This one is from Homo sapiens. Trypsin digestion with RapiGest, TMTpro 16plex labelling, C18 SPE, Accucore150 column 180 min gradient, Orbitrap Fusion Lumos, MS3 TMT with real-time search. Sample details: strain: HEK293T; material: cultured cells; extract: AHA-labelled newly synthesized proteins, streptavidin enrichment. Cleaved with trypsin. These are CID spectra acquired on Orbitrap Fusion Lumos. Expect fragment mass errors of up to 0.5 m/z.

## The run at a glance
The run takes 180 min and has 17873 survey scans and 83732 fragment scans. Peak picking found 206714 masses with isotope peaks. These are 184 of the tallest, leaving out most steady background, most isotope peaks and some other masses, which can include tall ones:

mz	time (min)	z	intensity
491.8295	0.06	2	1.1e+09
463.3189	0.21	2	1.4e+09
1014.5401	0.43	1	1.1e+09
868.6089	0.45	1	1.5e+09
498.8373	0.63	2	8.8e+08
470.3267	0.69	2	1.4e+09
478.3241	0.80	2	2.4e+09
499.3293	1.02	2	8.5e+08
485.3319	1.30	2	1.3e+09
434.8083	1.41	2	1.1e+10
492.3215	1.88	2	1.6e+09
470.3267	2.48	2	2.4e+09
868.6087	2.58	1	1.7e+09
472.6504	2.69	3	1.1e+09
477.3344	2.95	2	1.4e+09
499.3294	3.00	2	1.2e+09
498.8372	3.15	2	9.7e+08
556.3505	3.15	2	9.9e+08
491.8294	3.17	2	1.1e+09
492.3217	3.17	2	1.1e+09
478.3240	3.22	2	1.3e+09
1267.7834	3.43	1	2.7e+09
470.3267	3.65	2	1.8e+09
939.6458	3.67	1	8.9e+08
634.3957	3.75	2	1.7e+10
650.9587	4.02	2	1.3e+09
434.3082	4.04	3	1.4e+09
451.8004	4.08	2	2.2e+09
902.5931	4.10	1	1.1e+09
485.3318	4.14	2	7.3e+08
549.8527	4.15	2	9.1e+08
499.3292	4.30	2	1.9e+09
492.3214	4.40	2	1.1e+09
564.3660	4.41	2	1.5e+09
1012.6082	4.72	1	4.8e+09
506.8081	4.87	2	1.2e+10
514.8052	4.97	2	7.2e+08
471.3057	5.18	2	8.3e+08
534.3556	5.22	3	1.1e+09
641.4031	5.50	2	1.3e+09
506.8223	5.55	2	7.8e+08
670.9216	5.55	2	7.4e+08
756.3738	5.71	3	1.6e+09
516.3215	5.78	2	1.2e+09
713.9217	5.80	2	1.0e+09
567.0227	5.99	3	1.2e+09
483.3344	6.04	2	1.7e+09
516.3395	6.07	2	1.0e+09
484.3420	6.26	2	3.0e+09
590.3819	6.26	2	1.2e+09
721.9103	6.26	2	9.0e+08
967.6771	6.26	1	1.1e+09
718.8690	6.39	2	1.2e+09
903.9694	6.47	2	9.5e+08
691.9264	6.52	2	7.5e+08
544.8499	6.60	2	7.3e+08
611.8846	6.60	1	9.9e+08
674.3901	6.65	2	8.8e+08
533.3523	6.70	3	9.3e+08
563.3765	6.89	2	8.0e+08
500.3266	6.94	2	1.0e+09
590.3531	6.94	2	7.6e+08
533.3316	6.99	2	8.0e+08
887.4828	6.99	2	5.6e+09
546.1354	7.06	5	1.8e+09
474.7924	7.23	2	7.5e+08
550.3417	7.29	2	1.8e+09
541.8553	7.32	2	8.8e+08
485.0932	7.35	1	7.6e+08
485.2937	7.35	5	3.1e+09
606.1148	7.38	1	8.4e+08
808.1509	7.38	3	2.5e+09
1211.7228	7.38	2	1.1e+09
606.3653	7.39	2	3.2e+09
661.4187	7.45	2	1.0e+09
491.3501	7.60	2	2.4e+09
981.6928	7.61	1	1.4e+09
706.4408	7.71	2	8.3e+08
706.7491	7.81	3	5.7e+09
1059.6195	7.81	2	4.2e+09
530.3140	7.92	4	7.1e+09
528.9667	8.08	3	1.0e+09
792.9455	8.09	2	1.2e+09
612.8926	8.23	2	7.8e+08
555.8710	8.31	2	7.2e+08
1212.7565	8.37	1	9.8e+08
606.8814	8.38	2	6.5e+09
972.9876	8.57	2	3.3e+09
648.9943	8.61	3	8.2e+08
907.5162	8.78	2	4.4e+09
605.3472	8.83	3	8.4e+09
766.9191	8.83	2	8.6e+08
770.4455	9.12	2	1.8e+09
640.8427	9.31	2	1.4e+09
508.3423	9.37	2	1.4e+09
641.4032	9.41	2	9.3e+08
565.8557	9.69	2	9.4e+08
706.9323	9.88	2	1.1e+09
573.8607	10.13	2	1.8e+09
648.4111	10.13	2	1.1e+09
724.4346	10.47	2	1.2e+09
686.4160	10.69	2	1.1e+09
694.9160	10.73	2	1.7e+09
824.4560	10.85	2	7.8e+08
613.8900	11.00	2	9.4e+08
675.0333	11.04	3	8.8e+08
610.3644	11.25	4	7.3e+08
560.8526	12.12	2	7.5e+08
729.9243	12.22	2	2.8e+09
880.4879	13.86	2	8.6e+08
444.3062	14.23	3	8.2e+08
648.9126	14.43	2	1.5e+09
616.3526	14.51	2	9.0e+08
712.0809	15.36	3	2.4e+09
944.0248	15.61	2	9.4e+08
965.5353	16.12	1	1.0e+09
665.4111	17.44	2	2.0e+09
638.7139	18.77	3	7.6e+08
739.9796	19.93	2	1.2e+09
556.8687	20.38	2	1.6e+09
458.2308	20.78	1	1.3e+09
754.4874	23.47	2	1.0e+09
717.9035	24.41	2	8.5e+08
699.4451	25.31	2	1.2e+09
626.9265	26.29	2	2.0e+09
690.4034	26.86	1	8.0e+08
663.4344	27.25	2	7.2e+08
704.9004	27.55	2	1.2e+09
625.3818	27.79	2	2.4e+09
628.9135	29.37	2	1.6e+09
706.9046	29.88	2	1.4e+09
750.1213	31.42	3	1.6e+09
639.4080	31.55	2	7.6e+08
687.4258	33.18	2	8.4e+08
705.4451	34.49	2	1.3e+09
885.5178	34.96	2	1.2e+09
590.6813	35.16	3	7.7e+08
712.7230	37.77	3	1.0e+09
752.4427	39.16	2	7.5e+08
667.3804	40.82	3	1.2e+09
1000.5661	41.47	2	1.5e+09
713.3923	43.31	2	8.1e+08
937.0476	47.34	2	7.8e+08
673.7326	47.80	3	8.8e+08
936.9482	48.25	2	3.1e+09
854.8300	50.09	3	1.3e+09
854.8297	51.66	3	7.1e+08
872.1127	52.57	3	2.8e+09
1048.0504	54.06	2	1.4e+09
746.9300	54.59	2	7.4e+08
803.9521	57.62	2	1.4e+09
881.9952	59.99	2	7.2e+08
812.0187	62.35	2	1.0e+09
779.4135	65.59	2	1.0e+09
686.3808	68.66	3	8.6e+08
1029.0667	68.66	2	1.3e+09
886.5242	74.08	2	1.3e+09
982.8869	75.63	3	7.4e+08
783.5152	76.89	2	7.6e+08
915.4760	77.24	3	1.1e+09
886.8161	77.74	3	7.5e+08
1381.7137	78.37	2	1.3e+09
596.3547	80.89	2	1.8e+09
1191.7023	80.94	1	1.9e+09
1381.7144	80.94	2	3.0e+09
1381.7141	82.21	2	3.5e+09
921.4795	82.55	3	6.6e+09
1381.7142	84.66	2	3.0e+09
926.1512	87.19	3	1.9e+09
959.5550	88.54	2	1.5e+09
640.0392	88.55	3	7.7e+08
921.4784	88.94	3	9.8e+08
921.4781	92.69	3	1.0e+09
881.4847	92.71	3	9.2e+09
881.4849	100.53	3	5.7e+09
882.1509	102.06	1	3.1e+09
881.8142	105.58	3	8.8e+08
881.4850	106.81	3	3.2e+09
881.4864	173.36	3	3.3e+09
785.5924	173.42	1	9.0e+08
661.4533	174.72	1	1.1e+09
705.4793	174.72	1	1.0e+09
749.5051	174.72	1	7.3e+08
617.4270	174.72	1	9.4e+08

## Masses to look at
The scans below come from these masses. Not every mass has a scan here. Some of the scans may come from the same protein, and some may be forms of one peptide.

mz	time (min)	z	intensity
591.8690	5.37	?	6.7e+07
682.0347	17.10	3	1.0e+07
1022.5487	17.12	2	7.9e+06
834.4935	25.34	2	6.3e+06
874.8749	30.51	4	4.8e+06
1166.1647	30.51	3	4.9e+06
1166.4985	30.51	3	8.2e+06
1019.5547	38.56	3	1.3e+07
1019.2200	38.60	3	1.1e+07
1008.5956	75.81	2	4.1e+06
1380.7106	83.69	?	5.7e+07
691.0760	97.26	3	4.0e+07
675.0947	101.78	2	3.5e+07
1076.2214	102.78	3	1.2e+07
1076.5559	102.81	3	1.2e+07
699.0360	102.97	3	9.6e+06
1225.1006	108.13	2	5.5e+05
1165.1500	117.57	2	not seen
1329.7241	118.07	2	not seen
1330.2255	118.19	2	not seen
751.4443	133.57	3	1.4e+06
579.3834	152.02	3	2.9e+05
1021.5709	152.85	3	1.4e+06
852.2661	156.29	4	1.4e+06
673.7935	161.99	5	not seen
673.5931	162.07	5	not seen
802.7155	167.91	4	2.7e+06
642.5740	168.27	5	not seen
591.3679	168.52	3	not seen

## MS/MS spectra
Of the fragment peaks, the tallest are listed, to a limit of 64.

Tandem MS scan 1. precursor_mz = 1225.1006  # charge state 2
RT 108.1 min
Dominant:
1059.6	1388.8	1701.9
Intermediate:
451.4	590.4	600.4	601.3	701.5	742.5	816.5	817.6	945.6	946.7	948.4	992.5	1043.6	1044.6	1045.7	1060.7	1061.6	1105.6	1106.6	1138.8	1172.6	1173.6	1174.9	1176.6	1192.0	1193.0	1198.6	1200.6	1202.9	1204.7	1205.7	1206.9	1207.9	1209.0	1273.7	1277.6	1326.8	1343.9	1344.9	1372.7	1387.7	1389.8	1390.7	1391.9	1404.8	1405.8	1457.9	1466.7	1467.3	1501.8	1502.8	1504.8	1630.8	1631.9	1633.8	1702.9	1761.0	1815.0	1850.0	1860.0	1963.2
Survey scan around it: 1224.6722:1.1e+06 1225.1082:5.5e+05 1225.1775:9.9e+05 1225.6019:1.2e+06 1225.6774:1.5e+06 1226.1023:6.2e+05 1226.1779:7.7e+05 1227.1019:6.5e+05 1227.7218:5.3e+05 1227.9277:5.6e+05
What each peak is: 451.4: y1 | 701.5: y3 | 816.5: y4 | 945.6: y5 | 946.7: y5 M+1 | 948.4: b9 | 1043.6: b10-H2O | 1059.6: y6 | 1060.7: y6 M+1 | 1061.6: b10 | 1172.6: y7 | 1173.6: y7 M+1 | 1174.9: y18^2 | 1176.6: b11 | 1273.7: y8 | 1277.6: b12 | 1372.7: b13-H2O | 1388.8: y9 | 1389.8: y9 M+1 | 1501.8: y10 | 1502.8: y10 M+1 | 1504.8: b14 | 1630.8: y11 | 1631.9: y11 M+1 | 1633.8: b15 | 1701.9: y12 | 1702.9: y12 M+1 | 1815.0: y13
Rank 1: TAFDEAIAELDTLNEDSYK(tmtpro)
Certainty: secure, 99%
Competing matches: none found
From: 14-3-3 protein theta (YWHAQ, P27348)

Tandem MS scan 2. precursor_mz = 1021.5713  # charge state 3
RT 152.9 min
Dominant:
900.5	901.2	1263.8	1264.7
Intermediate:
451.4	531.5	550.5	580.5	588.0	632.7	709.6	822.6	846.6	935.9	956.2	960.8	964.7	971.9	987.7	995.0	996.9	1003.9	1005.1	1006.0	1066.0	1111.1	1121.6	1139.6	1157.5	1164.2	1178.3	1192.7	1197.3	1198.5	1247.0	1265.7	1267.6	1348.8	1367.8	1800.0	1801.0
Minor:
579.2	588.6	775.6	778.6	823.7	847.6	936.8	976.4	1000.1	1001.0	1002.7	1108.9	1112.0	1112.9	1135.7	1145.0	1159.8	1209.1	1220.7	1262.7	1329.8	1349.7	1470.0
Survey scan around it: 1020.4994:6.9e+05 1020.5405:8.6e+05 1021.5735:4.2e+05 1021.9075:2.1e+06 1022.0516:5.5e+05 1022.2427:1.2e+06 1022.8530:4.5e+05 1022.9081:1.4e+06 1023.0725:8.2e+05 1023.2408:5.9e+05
What each peak is: 451.4: y1 | 580.5: y2 | 709.6: y3 | 775.6: b5 | 822.6: y4 | 823.7: y4 M+1 | 846.6: b6 | 847.6: b6 M+1 | 900.5: y13^2 | 964.7: y15^2 | 971.9: b17^2 | 1066.0: y17^2 | 1135.7: b9 | 1145.0: y19^2 | 1192.7: b10 | 1263.8: b11 | 1264.7: b11 M+1 | 1348.8: y9 | 1349.7: y9 M+1 | 1800.0: y13 | 1801.0: y13 M+1
Rank 1: (tmtpro)-AVNSVASTTGAPPWANLVSILEEK(tmtpro)
Certainty: secure, 99%
Competing matches: none found
From: FH1/FH2 domain-containing protein 1 (FHOD1, Q9Y613)

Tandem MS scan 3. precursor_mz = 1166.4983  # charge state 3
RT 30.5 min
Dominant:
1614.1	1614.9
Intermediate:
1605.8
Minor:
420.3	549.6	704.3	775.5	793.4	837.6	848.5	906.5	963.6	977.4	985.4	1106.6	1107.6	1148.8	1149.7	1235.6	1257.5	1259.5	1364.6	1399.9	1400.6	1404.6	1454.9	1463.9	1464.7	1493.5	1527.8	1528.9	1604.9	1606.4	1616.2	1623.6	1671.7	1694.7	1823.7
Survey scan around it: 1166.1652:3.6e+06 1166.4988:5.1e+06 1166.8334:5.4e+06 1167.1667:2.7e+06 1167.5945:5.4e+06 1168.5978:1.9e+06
What each peak is: no assignments
Rank 1: none found

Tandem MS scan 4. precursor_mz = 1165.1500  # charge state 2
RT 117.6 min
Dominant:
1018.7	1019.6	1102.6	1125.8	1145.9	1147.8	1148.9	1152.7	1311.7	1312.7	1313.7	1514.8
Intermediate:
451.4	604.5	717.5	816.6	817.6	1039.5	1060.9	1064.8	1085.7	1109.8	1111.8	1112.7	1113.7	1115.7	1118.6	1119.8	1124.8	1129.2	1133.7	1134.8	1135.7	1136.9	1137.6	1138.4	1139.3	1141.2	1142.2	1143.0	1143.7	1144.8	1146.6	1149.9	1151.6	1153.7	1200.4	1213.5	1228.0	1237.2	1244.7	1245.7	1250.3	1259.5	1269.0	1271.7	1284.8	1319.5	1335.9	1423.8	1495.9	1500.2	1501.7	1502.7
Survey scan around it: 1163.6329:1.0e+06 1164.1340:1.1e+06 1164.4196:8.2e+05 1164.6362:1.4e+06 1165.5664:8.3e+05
What each peak is: 451.4: y1 | 604.5: b3 | 717.5: b4 | 816.6: b5 | 817.6: b5 M+1 | 1018.7: b7 | 1085.7: y6 | 1115.7: b8 | 1244.7: b9 | 1245.7: b9 M+1 | 1311.7: y8
Rank 1: (tmtpro)-ALDLVSDPEYINLMK(tmtpro)
Certainty: secure, 99%
Competing matches: none found
From: Ubiquitin carboxyl-terminal hydrolase MINDY-3 (MINDY3, Q9H8M7)

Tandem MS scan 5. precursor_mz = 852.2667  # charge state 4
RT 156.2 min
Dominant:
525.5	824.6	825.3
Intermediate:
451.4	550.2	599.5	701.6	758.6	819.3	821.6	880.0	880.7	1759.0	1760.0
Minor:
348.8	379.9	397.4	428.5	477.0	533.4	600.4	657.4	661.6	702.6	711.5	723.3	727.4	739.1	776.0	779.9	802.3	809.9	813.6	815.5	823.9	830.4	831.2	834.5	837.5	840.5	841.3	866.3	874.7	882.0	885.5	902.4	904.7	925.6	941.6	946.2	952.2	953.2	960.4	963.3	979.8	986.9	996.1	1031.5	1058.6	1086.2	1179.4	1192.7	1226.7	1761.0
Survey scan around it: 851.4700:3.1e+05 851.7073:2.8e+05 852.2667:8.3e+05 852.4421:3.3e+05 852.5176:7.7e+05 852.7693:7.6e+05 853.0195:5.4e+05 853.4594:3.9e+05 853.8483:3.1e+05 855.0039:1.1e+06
What each peak is: 379.9: y4^2 | 428.5: y5^2 | 451.4: y1 | 477.0: y6^2 | 525.5: y7^2 | 533.4: b2 | 661.6: y3 | 701.6: b4 | 702.6: b4 M+1 | 758.6: y4 | 821.6: b14-H2O^2 | 824.6: y13^2 | 880.0: b15^2 | 885.5: b6 | 946.2: y16^2 | 1179.4: b21^2 | 1192.7: b9 | 1759.0: b15 | 1760.0: b15 M+1
Rank 1: (tmtpro)-DIPAPSPPLPLLSGVPPPPPLPPPPPIK(tmtpro)
Certainty: secure, 99%
Competing matches: none found
From: FH1/FH2 domain-containing protein 1 (FHOD1, Q9Y613)

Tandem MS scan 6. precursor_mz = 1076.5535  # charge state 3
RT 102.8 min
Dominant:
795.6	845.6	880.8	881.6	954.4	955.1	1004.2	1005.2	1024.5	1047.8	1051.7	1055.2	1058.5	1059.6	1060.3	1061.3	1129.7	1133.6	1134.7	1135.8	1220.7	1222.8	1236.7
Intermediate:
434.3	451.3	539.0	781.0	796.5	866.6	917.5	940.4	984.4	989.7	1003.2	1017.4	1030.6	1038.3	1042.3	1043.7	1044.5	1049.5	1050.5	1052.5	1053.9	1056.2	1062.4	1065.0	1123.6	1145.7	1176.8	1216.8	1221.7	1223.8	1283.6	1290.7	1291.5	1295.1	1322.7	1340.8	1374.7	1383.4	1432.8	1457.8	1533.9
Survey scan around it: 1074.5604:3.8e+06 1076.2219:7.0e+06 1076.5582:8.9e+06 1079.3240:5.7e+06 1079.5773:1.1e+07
What each peak is: 451.3: y1 | 539.0: y7^2 | 795.6: y4 | 796.5: y4 M+1 | 845.6: b11^2 | 866.6: y5 | 880.8: b12^2 | 954.4: b13^2 | 989.7: b6 | 1004.2: b14^2 | 1047.8: b15^2 | 1133.6: y8 | 1216.8: b19^2 | 1220.7: y9 | 1221.7: y9 M+1 | 1322.7: b21-H2O^2 | 1340.8: y21^2 | 1374.7: b9
Rank 1: (tmtpro)-ELPSEQ(deam)QEQWEAFVSGPLAETNK(tmtpro) selected as M+1
Certainty: uncertain, 55%
Competing matches: (tmtpro)-ELPSEQQEQ(deam)WEAFVSGPLAETNK(tmtpro) selected as M+1 (outside chance, 20%); (tmtpro)-ELPSEQQ(deam)EQWEAFVSGPLAETNK(tmtpro) selected as M+1 (outside chance, 15%)
From: Serine/threonine-protein phosphatase 6 regulatory subunit 1 (PPP6R1, Q9UPN7)

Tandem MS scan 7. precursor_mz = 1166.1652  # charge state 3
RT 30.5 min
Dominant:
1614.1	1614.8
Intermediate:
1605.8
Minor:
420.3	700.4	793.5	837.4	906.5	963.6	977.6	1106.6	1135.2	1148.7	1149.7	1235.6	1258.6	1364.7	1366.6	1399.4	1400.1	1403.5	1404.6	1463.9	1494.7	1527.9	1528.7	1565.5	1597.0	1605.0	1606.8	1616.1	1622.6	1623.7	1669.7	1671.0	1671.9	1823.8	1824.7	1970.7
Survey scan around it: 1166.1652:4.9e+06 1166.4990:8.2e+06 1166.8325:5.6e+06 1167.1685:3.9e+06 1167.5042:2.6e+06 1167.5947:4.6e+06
What each peak is: 1527.9: y13 | 1605.8: b11-NH3 | 1606.8: b11-NH3 M+1
Rank 1: (tmtpro)-ENENGEEEEEEAEFGEEDLFHQQGDPR
Certainty: probable, 90%
Competing matches: none found
From: Lamin-B2 (LMNB2, Q03252)

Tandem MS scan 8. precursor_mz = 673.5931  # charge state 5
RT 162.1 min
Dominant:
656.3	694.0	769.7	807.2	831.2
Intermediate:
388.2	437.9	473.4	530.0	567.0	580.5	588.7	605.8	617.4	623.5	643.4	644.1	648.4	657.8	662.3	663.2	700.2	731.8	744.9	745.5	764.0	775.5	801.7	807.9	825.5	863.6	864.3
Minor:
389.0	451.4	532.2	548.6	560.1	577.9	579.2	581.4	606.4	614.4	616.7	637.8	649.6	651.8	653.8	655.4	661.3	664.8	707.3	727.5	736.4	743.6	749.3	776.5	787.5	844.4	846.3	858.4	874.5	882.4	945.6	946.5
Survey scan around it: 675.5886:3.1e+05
What each peak is: 437.9: b6^2 | 567.0: y8^2 | 580.5: y13^3 | 623.5: y9^2 or y14^3 | 656.3: y15^3 | 662.3: b4 | 694.0: y16^3 | 731.8: y17^3 | 769.7: y18^3 | 775.5: b5 | 776.5: b5 M+1 | 807.2: y19^3 | 831.2: y20^3 | 874.5: b6 | 945.6: b7 | 946.5: b7 M+1
Rank 1: (tmtpro)-GADNLVAINLIVQHIQDILNGGPSK(tmtpro)R
Certainty: secure, 99%
Competing matches: none found
From: Uridine-cytidine kinase 2 (UCK2, Q9BZX2)

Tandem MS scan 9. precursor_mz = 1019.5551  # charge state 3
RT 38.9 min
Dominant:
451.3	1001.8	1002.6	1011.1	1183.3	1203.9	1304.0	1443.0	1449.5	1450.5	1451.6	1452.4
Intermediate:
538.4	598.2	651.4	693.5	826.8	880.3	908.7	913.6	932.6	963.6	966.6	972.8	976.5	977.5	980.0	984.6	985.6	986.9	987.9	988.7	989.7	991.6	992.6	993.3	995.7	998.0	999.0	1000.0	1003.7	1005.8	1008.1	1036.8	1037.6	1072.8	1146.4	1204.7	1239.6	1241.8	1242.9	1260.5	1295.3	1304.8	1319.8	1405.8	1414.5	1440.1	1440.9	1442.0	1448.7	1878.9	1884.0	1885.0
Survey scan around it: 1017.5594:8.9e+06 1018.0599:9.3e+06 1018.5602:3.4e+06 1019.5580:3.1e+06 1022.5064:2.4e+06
What each peak is: 451.3: y1 | 538.4: y2 | 598.2: b5^2 | 651.4: y3 | 826.8: b10^2 | 908.7: b11^2 | 913.6: y5 | 963.6: b12-H2O^2 | 966.6: y6-H2O | 972.8: b12^2 | 980.0: y15-H2O^2 | 984.6: y6 | 1072.8: b14^2 | 1146.4: b15^2 | 1203.9: b16^2 | 1241.8: y8 | 1242.9: y8 M+1 | 1260.5: b17^2 | 1304.0: b18^2
Rank 1: (tmtpro)-K(tmtpro)Q(deam)TIDNSQGAYQEAFDISK(tmtpro)
Certainty: uncertain, 40%
Competing matches: (tmtpro)-K(tmtpro)QTIDN(deam)SQGAYQEAFDISK(tmtpro) (outside chance, 25%); (tmtpro)-K(tmtpro)QTIDNSQ(deam)GAYQEAFDISK(tmtpro) (outside chance, 20%); (tmtpro)-K(tmtpro)QTIDNSQGAYQ(deam)EAFDISK(tmtpro) (outside chance, 5%)
From: 14-3-3 protein theta (YWHAQ, P27348)

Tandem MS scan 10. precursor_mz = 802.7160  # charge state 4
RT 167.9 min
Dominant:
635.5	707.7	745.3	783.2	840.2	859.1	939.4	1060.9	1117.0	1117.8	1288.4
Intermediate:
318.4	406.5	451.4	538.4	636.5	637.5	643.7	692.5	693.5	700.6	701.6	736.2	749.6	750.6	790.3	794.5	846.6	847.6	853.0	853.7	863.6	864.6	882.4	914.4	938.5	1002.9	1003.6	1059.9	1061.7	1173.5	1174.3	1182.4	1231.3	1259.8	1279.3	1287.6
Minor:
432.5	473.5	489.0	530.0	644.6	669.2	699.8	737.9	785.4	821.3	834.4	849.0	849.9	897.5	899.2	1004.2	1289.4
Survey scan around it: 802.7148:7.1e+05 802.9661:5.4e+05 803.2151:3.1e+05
What each peak is: 318.4: y3^2 | 432.5: y6^2 | 451.4: y1 | 473.5: b7^2 | 489.0: y7^2 | 538.4: y2 | 635.5: y3 | 636.5: y3 M+1 | 643.7: b10^2 | 692.5: y4 | 693.5: y4 M+1 | 749.6: y5 or b12^2 | 846.6: y6-NH3 or a6 | 849.9: y21^3 | 863.6: y6 | 864.6: y6 M+1 | 882.4: b14^2 | 938.5: b15^2 | 1002.9: b16^2 | 1117.0: b18^2 | 1173.5: b19^2 | 1287.6: b22^2
Rank 1: (tmtpro)-GADNLVAINLIVQHIQDILNGGPSK(tmtpro)
Certainty: secure, 99%
Competing matches: none found
From: Uridine-cytidine kinase 2 (UCK2, Q9BZX2)

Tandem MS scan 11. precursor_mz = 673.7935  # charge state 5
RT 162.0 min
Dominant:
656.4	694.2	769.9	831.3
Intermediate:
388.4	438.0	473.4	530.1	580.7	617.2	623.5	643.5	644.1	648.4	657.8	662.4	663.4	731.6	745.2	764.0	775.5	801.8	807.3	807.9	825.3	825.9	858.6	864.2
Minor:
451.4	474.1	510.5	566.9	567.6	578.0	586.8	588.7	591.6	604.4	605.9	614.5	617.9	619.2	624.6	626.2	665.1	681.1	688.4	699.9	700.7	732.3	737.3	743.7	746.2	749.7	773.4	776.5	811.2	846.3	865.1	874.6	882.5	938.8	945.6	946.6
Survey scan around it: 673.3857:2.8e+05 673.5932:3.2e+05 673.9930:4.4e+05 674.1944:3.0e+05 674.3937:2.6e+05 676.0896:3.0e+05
What each peak is: 580.7: y13^3 | 623.5: y9^2 or y14^3 | 656.4: y15^3 | 662.4: b4 | 663.4: b4 M+1 | 694.2: y16^3 | 731.6: y17^3 | 745.2: y11^2 | 769.9: y18^3 | 775.5: b5 | 776.5: b5 M+1 | 807.3: y19^3 | 831.3: y20^3 | 864.2: y21^3 | 874.6: b6 | 938.8: b15^2 | 945.6: b7 | 946.6: b7 M+1
Rank 1: (tmtpro)-GADNLVAINLIVQHIQDILNGGPSK(tmtpro)R selected as M+1
Certainty: probable, 85%
Competing matches: none found
From: Uridine-cytidine kinase 2 (UCK2, Q9BZX2)

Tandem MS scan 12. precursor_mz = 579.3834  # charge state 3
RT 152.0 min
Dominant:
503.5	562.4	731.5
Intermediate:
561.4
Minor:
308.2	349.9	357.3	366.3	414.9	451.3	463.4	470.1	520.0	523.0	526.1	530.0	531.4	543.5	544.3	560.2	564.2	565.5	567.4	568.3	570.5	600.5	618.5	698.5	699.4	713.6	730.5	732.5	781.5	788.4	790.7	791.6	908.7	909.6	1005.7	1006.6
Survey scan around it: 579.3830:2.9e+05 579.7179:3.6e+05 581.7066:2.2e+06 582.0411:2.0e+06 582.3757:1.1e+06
What each peak is: 349.9: y6^2 | 463.4: b6^2 | 503.5: y9^2 | 520.0: b7^2 | 600.5: b3-H2O | 618.5: b3 | 698.5: y6 | 699.4: y6 M+1 | 713.6: b4-H2O | 731.5: b4 | 732.5: b4 M+1 | 908.7: y8 | 909.6: y8 M+1 | 1005.7: y9 | 1006.6: y9 M+1
Rank 1: (tmtpro)-LLSLPPLPVITLR
Certainty: probable, 90%
Competing matches: none found
From: BLOC-2 complex member HPS5 (HPS5, Q9UPZ3)

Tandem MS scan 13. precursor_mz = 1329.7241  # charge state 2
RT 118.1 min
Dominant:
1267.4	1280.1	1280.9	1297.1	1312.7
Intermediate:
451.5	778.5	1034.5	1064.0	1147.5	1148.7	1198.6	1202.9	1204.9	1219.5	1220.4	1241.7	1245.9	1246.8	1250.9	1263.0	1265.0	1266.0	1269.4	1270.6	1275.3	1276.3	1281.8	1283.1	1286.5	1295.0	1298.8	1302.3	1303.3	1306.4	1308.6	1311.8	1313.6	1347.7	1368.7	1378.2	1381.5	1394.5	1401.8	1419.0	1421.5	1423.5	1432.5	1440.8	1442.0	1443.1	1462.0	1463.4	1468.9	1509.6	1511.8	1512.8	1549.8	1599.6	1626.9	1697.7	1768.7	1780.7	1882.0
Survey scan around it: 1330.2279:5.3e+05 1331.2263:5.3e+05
What each peak is: 451.5: y1 | 778.5: y4 or b4 | 1034.5: b6 | 1147.5: b7 | 1148.7: y7 | 1311.8: y8 | 1347.7: b9 | 1440.8: y9 | 1442.0: y9 M+1 | 1511.8: y10 | 1512.8: y10 M+1
Rank 1: (tmtpro)-DVMQQQLAEYQELLDVK(tmtpro)
Certainty: probable, 90%
Competing matches: none found
From: Lamin-B2 (LMNB2, Q03252)

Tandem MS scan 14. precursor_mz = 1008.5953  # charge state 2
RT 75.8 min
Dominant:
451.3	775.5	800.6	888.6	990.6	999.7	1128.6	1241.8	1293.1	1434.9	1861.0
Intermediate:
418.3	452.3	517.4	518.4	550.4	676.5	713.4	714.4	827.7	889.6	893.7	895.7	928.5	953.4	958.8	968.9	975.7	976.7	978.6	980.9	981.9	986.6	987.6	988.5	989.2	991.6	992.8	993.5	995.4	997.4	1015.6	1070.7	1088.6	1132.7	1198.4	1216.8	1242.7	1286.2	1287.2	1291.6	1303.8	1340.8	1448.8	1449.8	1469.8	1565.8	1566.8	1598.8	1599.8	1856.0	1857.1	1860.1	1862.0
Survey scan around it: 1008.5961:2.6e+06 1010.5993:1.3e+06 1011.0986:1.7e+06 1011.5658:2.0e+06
What each peak is: 418.3: b1 | 451.3: y1 | 452.3: y1 M+1 | 550.4: y2 | 676.5: b3 | 713.4: y3 | 714.4: y3 M+1 | 775.5: b4 | 800.6: y4 | 888.6: b5 | 889.6: b5 M+1 | 928.5: y5 | 999.7: parent-H2O^2 | 1015.6: y6 | 1070.7: b7-H2O | 1088.6: b7 | 1128.6: y7 | 1216.8: b8 | 1241.8: y8 | 1242.7: y8 M+1 | 1303.8: b9 | 1340.8: y9 | 1448.8: b10-H2O | 1469.8: y10 | 1565.8: b11 | 1566.8: b11 M+1 | 1598.8: y11 | 1599.8: y11 M+1
Rank 1: (tmtpro)-IEEVLLSQSYVK(tmtpro)
Certainty: secure, 99%
Competing matches: none found
From: Protein strawberry notch homolog 1 (SBNO1, A3KN83)

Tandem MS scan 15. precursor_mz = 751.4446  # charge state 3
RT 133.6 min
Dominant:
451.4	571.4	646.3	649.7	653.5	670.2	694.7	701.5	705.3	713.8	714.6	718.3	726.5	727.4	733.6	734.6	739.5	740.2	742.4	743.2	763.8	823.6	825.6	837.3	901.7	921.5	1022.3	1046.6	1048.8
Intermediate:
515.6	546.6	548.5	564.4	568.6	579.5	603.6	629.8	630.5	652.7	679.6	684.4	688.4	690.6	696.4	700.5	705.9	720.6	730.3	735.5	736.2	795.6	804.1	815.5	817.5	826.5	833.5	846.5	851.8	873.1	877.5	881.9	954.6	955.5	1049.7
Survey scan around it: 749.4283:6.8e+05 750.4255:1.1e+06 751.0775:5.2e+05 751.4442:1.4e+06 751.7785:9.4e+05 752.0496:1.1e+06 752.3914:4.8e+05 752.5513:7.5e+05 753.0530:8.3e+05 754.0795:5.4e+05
What each peak is: 451.4: y1 | 515.6: b7-H2O^2 | 564.4: b2 | 579.5: y2 | 649.7: b9^2 | 652.7: y8^2 | 713.8: b10^2 | 726.5: y3 | 763.8: b11^2 | 825.6: y4 | 837.3: b12^2 | 954.6: y5
Rank 1: (tmtpro)-QMLIGTVLHEVFQK(tmtpro) selected as M+1
Certainty: probable, 95%
Competing matches: none found
From: DNA replication ATP-dependent helicase/nuclease DNA2 (DNA2, P51530)

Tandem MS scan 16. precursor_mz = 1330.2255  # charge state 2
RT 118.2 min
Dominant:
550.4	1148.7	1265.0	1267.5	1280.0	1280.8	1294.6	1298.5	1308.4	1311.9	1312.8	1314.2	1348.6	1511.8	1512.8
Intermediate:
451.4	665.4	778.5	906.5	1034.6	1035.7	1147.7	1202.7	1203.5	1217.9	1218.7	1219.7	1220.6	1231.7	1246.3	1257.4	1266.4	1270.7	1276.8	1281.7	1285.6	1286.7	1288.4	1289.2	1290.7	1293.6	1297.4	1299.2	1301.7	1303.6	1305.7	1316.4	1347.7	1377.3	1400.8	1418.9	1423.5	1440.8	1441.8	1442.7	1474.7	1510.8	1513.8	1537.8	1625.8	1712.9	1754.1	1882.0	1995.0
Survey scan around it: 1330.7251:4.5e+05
What each peak is: 451.4: y1 | 550.4: y2 | 665.4: y3 | 778.5: y4 or b4 | 906.5: b5 | 1034.6: b6 | 1147.7: b7 | 1148.7: y7 | 1218.7: b8 | 1311.9: y8 | 1347.7: b9 | 1440.8: y9 | 1441.8: y9 M+1 | 1510.8: b10 | 1511.8: y10 | 1512.8: y10 M+1
Rank 1: (tmtpro)-DVMQQQLAEYQELLDVK(tmtpro) selected as M+1
Certainty: probable, 95%
Competing matches: none found
From: Lamin-B2 (LMNB2, Q03252)

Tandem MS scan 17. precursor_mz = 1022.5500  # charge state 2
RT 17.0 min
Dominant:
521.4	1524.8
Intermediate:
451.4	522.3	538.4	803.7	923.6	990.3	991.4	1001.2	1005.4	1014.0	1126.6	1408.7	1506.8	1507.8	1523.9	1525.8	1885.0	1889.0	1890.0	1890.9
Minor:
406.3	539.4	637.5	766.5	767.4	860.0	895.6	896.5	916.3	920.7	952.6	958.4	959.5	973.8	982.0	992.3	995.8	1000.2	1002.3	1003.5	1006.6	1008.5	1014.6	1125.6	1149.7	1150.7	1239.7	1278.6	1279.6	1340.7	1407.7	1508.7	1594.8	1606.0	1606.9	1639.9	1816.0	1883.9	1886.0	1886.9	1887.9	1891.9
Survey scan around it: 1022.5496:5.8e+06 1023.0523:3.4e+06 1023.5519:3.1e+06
What each peak is: 406.3: b1 | 451.4: y1 | 521.4: b2 | 522.3: b2 M+1 | 538.4: y2 | 539.4: y2 M+1 | 637.5: y3 | 766.5: y4 | 895.6: y5 | 1125.6: y7 | 1149.7: b8 | 1278.6: b9 | 1407.7: b10 | 1506.8: b11 | 1523.9: y11
Rank 1: (tmtpro)-TDPSTLTEEEVSK(tmtpro)
Certainty: secure, 99%
Competing matches: none found
From: Monofunctional C1-tetrahydrofolate synthase, mitochondrial (MTHFD1L, Q6UB35)

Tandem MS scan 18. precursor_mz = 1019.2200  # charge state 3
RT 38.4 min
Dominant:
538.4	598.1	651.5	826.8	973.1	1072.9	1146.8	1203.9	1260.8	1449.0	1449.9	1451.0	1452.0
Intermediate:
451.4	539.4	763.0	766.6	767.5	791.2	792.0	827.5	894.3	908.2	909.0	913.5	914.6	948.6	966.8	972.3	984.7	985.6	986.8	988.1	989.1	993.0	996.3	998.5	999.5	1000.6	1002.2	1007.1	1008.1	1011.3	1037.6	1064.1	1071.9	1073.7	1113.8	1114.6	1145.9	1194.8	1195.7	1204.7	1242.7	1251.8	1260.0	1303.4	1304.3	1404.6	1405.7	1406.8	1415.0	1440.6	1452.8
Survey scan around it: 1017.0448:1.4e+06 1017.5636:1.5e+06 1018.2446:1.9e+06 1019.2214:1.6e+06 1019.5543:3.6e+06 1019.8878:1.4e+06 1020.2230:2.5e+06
What each peak is: 451.4: y1 | 538.4: y2 | 539.4: y2 M+1 | 598.1: b5^2 | 651.5: y3 | 766.6: y4 | 791.2: b9^2 | 826.8: b10^2 | 908.2: b11^2 | 913.5: y5 | 948.6: b3-H2O | 972.3: b12^2 | 984.7: y6 | 985.6: y6 M+1 | 1113.8: y7 | 1145.9: b15^2 | 1194.8: b5 | 1260.0: b17^2 | 1303.4: b18^2
Rank 1: (tmtpro)-K(tmtpro)QTIDNSQGAYQEAFDISK(tmtpro)
Certainty: secure, 99%
Competing matches: none found
From: 14-3-3 protein theta (YWHAQ, P27348)

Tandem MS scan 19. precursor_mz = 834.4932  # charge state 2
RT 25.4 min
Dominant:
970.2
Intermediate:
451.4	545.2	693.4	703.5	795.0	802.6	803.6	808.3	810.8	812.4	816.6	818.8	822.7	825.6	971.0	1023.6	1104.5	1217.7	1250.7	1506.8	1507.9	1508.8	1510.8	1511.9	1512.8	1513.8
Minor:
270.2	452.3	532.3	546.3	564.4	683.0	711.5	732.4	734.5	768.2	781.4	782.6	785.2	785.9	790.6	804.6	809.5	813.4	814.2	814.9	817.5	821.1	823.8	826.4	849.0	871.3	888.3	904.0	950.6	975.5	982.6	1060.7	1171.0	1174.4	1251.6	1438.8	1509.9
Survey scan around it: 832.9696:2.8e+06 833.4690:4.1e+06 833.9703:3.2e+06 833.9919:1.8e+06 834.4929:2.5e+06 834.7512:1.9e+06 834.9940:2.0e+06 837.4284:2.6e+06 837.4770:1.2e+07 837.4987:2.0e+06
What each peak is: 451.4: y1 | 452.3: y1 M+1 | 532.3: b2 | 564.4: y2 | 693.4: y3 | 732.4: b4 | 790.6: y4-H2O | 825.6: parent-H2O^2 | 975.5: b6 | 1023.6: y6 | 1104.5: b7 | 1217.7: b8 | 1250.7: y8 | 1251.6: y8 M+1
Rank 1: (tmtpro)-LNLSQDEIK(tmtpro)
Certainty: secure, 99%
Competing matches: none found
From: DNA replication ATP-dependent helicase/nuclease DNA2 (DNA2, P51530)

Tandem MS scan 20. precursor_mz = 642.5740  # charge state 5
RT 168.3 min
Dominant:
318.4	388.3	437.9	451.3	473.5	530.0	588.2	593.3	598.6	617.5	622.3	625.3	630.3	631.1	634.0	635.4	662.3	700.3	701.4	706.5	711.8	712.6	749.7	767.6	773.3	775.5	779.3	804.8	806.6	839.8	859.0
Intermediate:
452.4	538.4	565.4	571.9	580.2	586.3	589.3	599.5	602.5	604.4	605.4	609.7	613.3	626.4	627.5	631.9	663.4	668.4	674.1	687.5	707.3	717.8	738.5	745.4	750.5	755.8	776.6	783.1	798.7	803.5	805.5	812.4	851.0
What each peak is: 451.3: y1 | 452.4: y1 M+1 | 538.4: y2 | 604.4: y14^3 | 635.4: y3 | 662.3: b4 | 663.4: b4 M+1 | 749.7: b12^2 | 775.5: b5 | 776.6: b5 M+1
Rank 1: (tmtpro)-GADNLVAINLIVQHIQDILNGGPSK(tmtpro) selected as M+1
Certainty: uncertain, 60%
Competing matches: (tmtpro)-GADNLVAINLIVQHIQDILN(deam)GGPSK(tmtpro) (outside chance, 15%)
From: Uridine-cytidine kinase 2 (UCK2, Q9BZX2), if the peptide is right

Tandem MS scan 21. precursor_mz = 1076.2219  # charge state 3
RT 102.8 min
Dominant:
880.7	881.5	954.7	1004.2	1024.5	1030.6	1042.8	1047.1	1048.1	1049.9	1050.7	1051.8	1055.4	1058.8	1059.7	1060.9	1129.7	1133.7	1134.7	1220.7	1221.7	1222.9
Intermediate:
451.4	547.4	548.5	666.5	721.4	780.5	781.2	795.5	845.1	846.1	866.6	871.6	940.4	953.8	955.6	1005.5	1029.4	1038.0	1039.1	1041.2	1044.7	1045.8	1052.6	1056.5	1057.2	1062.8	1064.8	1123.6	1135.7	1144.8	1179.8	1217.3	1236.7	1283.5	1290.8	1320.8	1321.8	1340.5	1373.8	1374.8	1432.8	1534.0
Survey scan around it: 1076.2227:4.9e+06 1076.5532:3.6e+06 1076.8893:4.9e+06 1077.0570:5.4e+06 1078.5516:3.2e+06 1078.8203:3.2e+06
What each peak is: 451.4: y1 | 547.4: b2 | 666.5: y3 | 795.5: y4 | 845.1: b11^2 | 866.6: y5 | 871.6: b12-H2O^2 | 880.7: b12^2 | 1038.0: b15-H2O^2 | 1047.1: b15^2 | 1055.4: y16^2 | 1133.7: y8 | 1220.7: y9 | 1340.5: y21^2 | 1373.8: b9
Rank 1: (tmtpro)-ELPSEQQEQWEAFVSGPLAETNK(tmtpro) selected as M+1
Certainty: probable, 85%
Competing matches: none found
From: Serine/threonine-protein phosphatase 6 regulatory subunit 1 (PPP6R1, Q9UPN7)

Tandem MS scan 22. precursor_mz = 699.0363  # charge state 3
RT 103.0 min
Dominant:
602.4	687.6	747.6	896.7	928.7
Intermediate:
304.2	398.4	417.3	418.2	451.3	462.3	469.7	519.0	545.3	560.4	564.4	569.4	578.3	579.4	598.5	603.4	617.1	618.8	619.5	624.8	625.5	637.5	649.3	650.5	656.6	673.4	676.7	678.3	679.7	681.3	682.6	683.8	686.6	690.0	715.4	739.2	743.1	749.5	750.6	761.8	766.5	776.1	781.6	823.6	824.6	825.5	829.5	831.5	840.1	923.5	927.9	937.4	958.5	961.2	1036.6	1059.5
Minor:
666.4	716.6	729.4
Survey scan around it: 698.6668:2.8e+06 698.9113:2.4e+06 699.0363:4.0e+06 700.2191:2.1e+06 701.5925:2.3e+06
What each peak is: 304.2: y2 | 417.3: y3 | 545.3: y4 | 560.4: b7-H2O^2 | 569.4: b7^2 | 602.4: y5 | 603.4: y5 M+1 | 666.4: b3 | 715.4: y6 | 747.6: b10^2 | 776.1: b11^2 | 829.5: y7 | 840.1: b12^2 | 896.7: b13^2 | 923.5: b5 | 958.5: y8 | 961.2: b14^2 | 1036.6: b6 | 1059.5: y9
Rank 1: (tmtpro)-VDFEQLTENLGQLER
Certainty: secure, 99%
Competing matches: none found
From: FH1/FH2 domain-containing protein 1 (FHOD1, Q9Y613)

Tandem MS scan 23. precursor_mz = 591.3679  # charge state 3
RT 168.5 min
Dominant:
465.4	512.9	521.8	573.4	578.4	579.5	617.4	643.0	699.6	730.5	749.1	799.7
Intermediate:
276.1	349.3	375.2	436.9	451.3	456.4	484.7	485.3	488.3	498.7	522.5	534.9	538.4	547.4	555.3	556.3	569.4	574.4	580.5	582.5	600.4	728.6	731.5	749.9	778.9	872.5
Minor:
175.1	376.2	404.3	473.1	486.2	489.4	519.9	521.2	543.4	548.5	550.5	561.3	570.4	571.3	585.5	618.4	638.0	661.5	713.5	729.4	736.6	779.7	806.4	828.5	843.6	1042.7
What each peak is: 175.1: y1 | 276.1: y2 | 375.2: y3 | 404.3: b1 | 456.4: b6-H2O^2 | 465.4: b6^2 | 473.1: y8^2 | 488.3: y4 | 489.4: y4 M+1 | 512.9: b7-H2O^2 | 521.8: b7^2 | 569.4: b8-H2O^2 | 578.4: b8^2 | 600.4: b3 | 617.4: y5 | 618.4: y5 M+1 | 643.0: b9^2 | 699.6: b10^2 | 713.5: b4 | 730.5: y6 | 731.5: y6 M+1 | 749.1: b11^2 | 799.7: b12^2 | 828.5: b5 | 843.6: y7 | 1042.7: b7
Rank 1: (tmtpro)-VPVLDTLIELVTR
Certainty: secure, 99%
Competing matches: none found
From: Lysine-specific demethylase 5B (KDM5B, Q9UGL1)

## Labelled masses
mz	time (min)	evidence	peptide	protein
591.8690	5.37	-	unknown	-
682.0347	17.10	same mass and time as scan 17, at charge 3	(tmtpro)-TDPSTLTEEEVSK(tmtpro)	MTHFD1L
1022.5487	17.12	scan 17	(tmtpro)-TDPSTLTEEEVSK(tmtpro)	MTHFD1L
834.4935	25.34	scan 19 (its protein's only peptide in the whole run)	(tmtpro)-LNLSQDEIK(tmtpro)	DNA2 (rests on one peptide)
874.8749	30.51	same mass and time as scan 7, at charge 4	(tmtpro)-ENENGEEEEEEAEFGEEDLFHQQGDPR	LMNB2
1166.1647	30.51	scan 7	(tmtpro)-ENENGEEEEEEAEFGEEDLFHQQGDPR	LMNB2
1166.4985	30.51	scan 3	unknown	-
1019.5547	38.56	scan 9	(tmtpro)-K(tmtpro)Q(deam)TIDNSQGAYQEAFDISK(tmtpro) (site uncertain)	YWHAQ
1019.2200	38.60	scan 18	(tmtpro)-K(tmtpro)QTIDNSQGAYQEAFDISK(tmtpro)	YWHAQ
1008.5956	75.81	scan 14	(tmtpro)-IEEVLLSQSYVK(tmtpro)	SBNO1
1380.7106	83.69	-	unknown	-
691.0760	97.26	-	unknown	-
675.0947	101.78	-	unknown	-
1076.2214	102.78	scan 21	(tmtpro)-ELPSEQQEQWEAFVSGPLAETNK(tmtpro) selected as M+1	PPP6R1
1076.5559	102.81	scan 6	(tmtpro)-ELPSEQ(deam)QEQWEAFVSGPLAETNK(tmtpro) selected as M+1 (uncertain)	PPP6R1
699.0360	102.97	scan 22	(tmtpro)-VDFEQLTENLGQLER	FHOD1
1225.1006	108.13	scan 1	TAFDEAIAELDTLNEDSYK(tmtpro)	YWHAQ
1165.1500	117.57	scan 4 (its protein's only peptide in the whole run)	(tmtpro)-ALDLVSDPEYINLMK(tmtpro)	MINDY3 (rests on one peptide)
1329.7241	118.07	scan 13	(tmtpro)-DVMQQQLAEYQELLDVK(tmtpro)	LMNB2
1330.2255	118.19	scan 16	(tmtpro)-DVMQQQLAEYQELLDVK(tmtpro) selected as M+1	LMNB2
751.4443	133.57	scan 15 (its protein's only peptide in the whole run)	(tmtpro)-QMLIGTVLHEVFQK(tmtpro) selected as M+1	DNA2 (rests on one peptide)
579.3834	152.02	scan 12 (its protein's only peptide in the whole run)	(tmtpro)-LLSLPPLPVITLR	HPS5 (rests on one peptide)
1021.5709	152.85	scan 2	(tmtpro)-AVNSVASTTGAPPWANLVSILEEK(tmtpro)	FHOD1
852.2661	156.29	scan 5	(tmtpro)-DIPAPSPPLPLLSGVPPPPPLPPPPPIK(tmtpro)	FHOD1
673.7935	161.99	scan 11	(tmtpro)-GADNLVAINLIVQHIQDILNGGPSK(tmtpro)R selected as M+1	UCK2
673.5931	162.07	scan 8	(tmtpro)-GADNLVAINLIVQHIQDILNGGPSK(tmtpro)R	UCK2
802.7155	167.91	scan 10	(tmtpro)-GADNLVAINLIVQHIQDILNGGPSK(tmtpro)	UCK2
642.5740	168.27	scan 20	(tmtpro)-GADNLVAINLIVQHIQDILNGGPSK(tmtpro) selected as M+1 (uncertain)	UCK2, if the peptide is right
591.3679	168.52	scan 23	(tmtpro)-VPVLDTLIELVTR	KDM5B

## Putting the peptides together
- Scans 1, 9 and 18: 2 peptides of 14-3-3 protein theta (YWHAQ, P27348). These scans cover residues 139-157 and 194-212 of its 245 residues.
- Scans 2, 5 and 22: 3 peptides of FH1/FH2 domain-containing protein 1 (FHOD1, Q9Y613). These scans cover residues 243-266, 568-595 and 890-904 of its 1164 residues.
- Scans 7, 13 and 16: 2 peptides of Lamin-B2 (LMNB2, Q03252). These scans cover residues 365-381 and 585-611 of its 620 residues.
- Scans 8, 10 and 11: 2 peptides of Uridine-cytidine kinase 2 (UCK2, Q9BZX2). These scans cover residues 211-236 of its 261 residues. Scan 20 may belong here too.
- Scans 15 and 19: 2 peptides of DNA replication ATP-dependent helicase/nuclease DNA2 (DNA2, P51530). These scans cover residues 155-168 and 199-207 of its 1060 residues.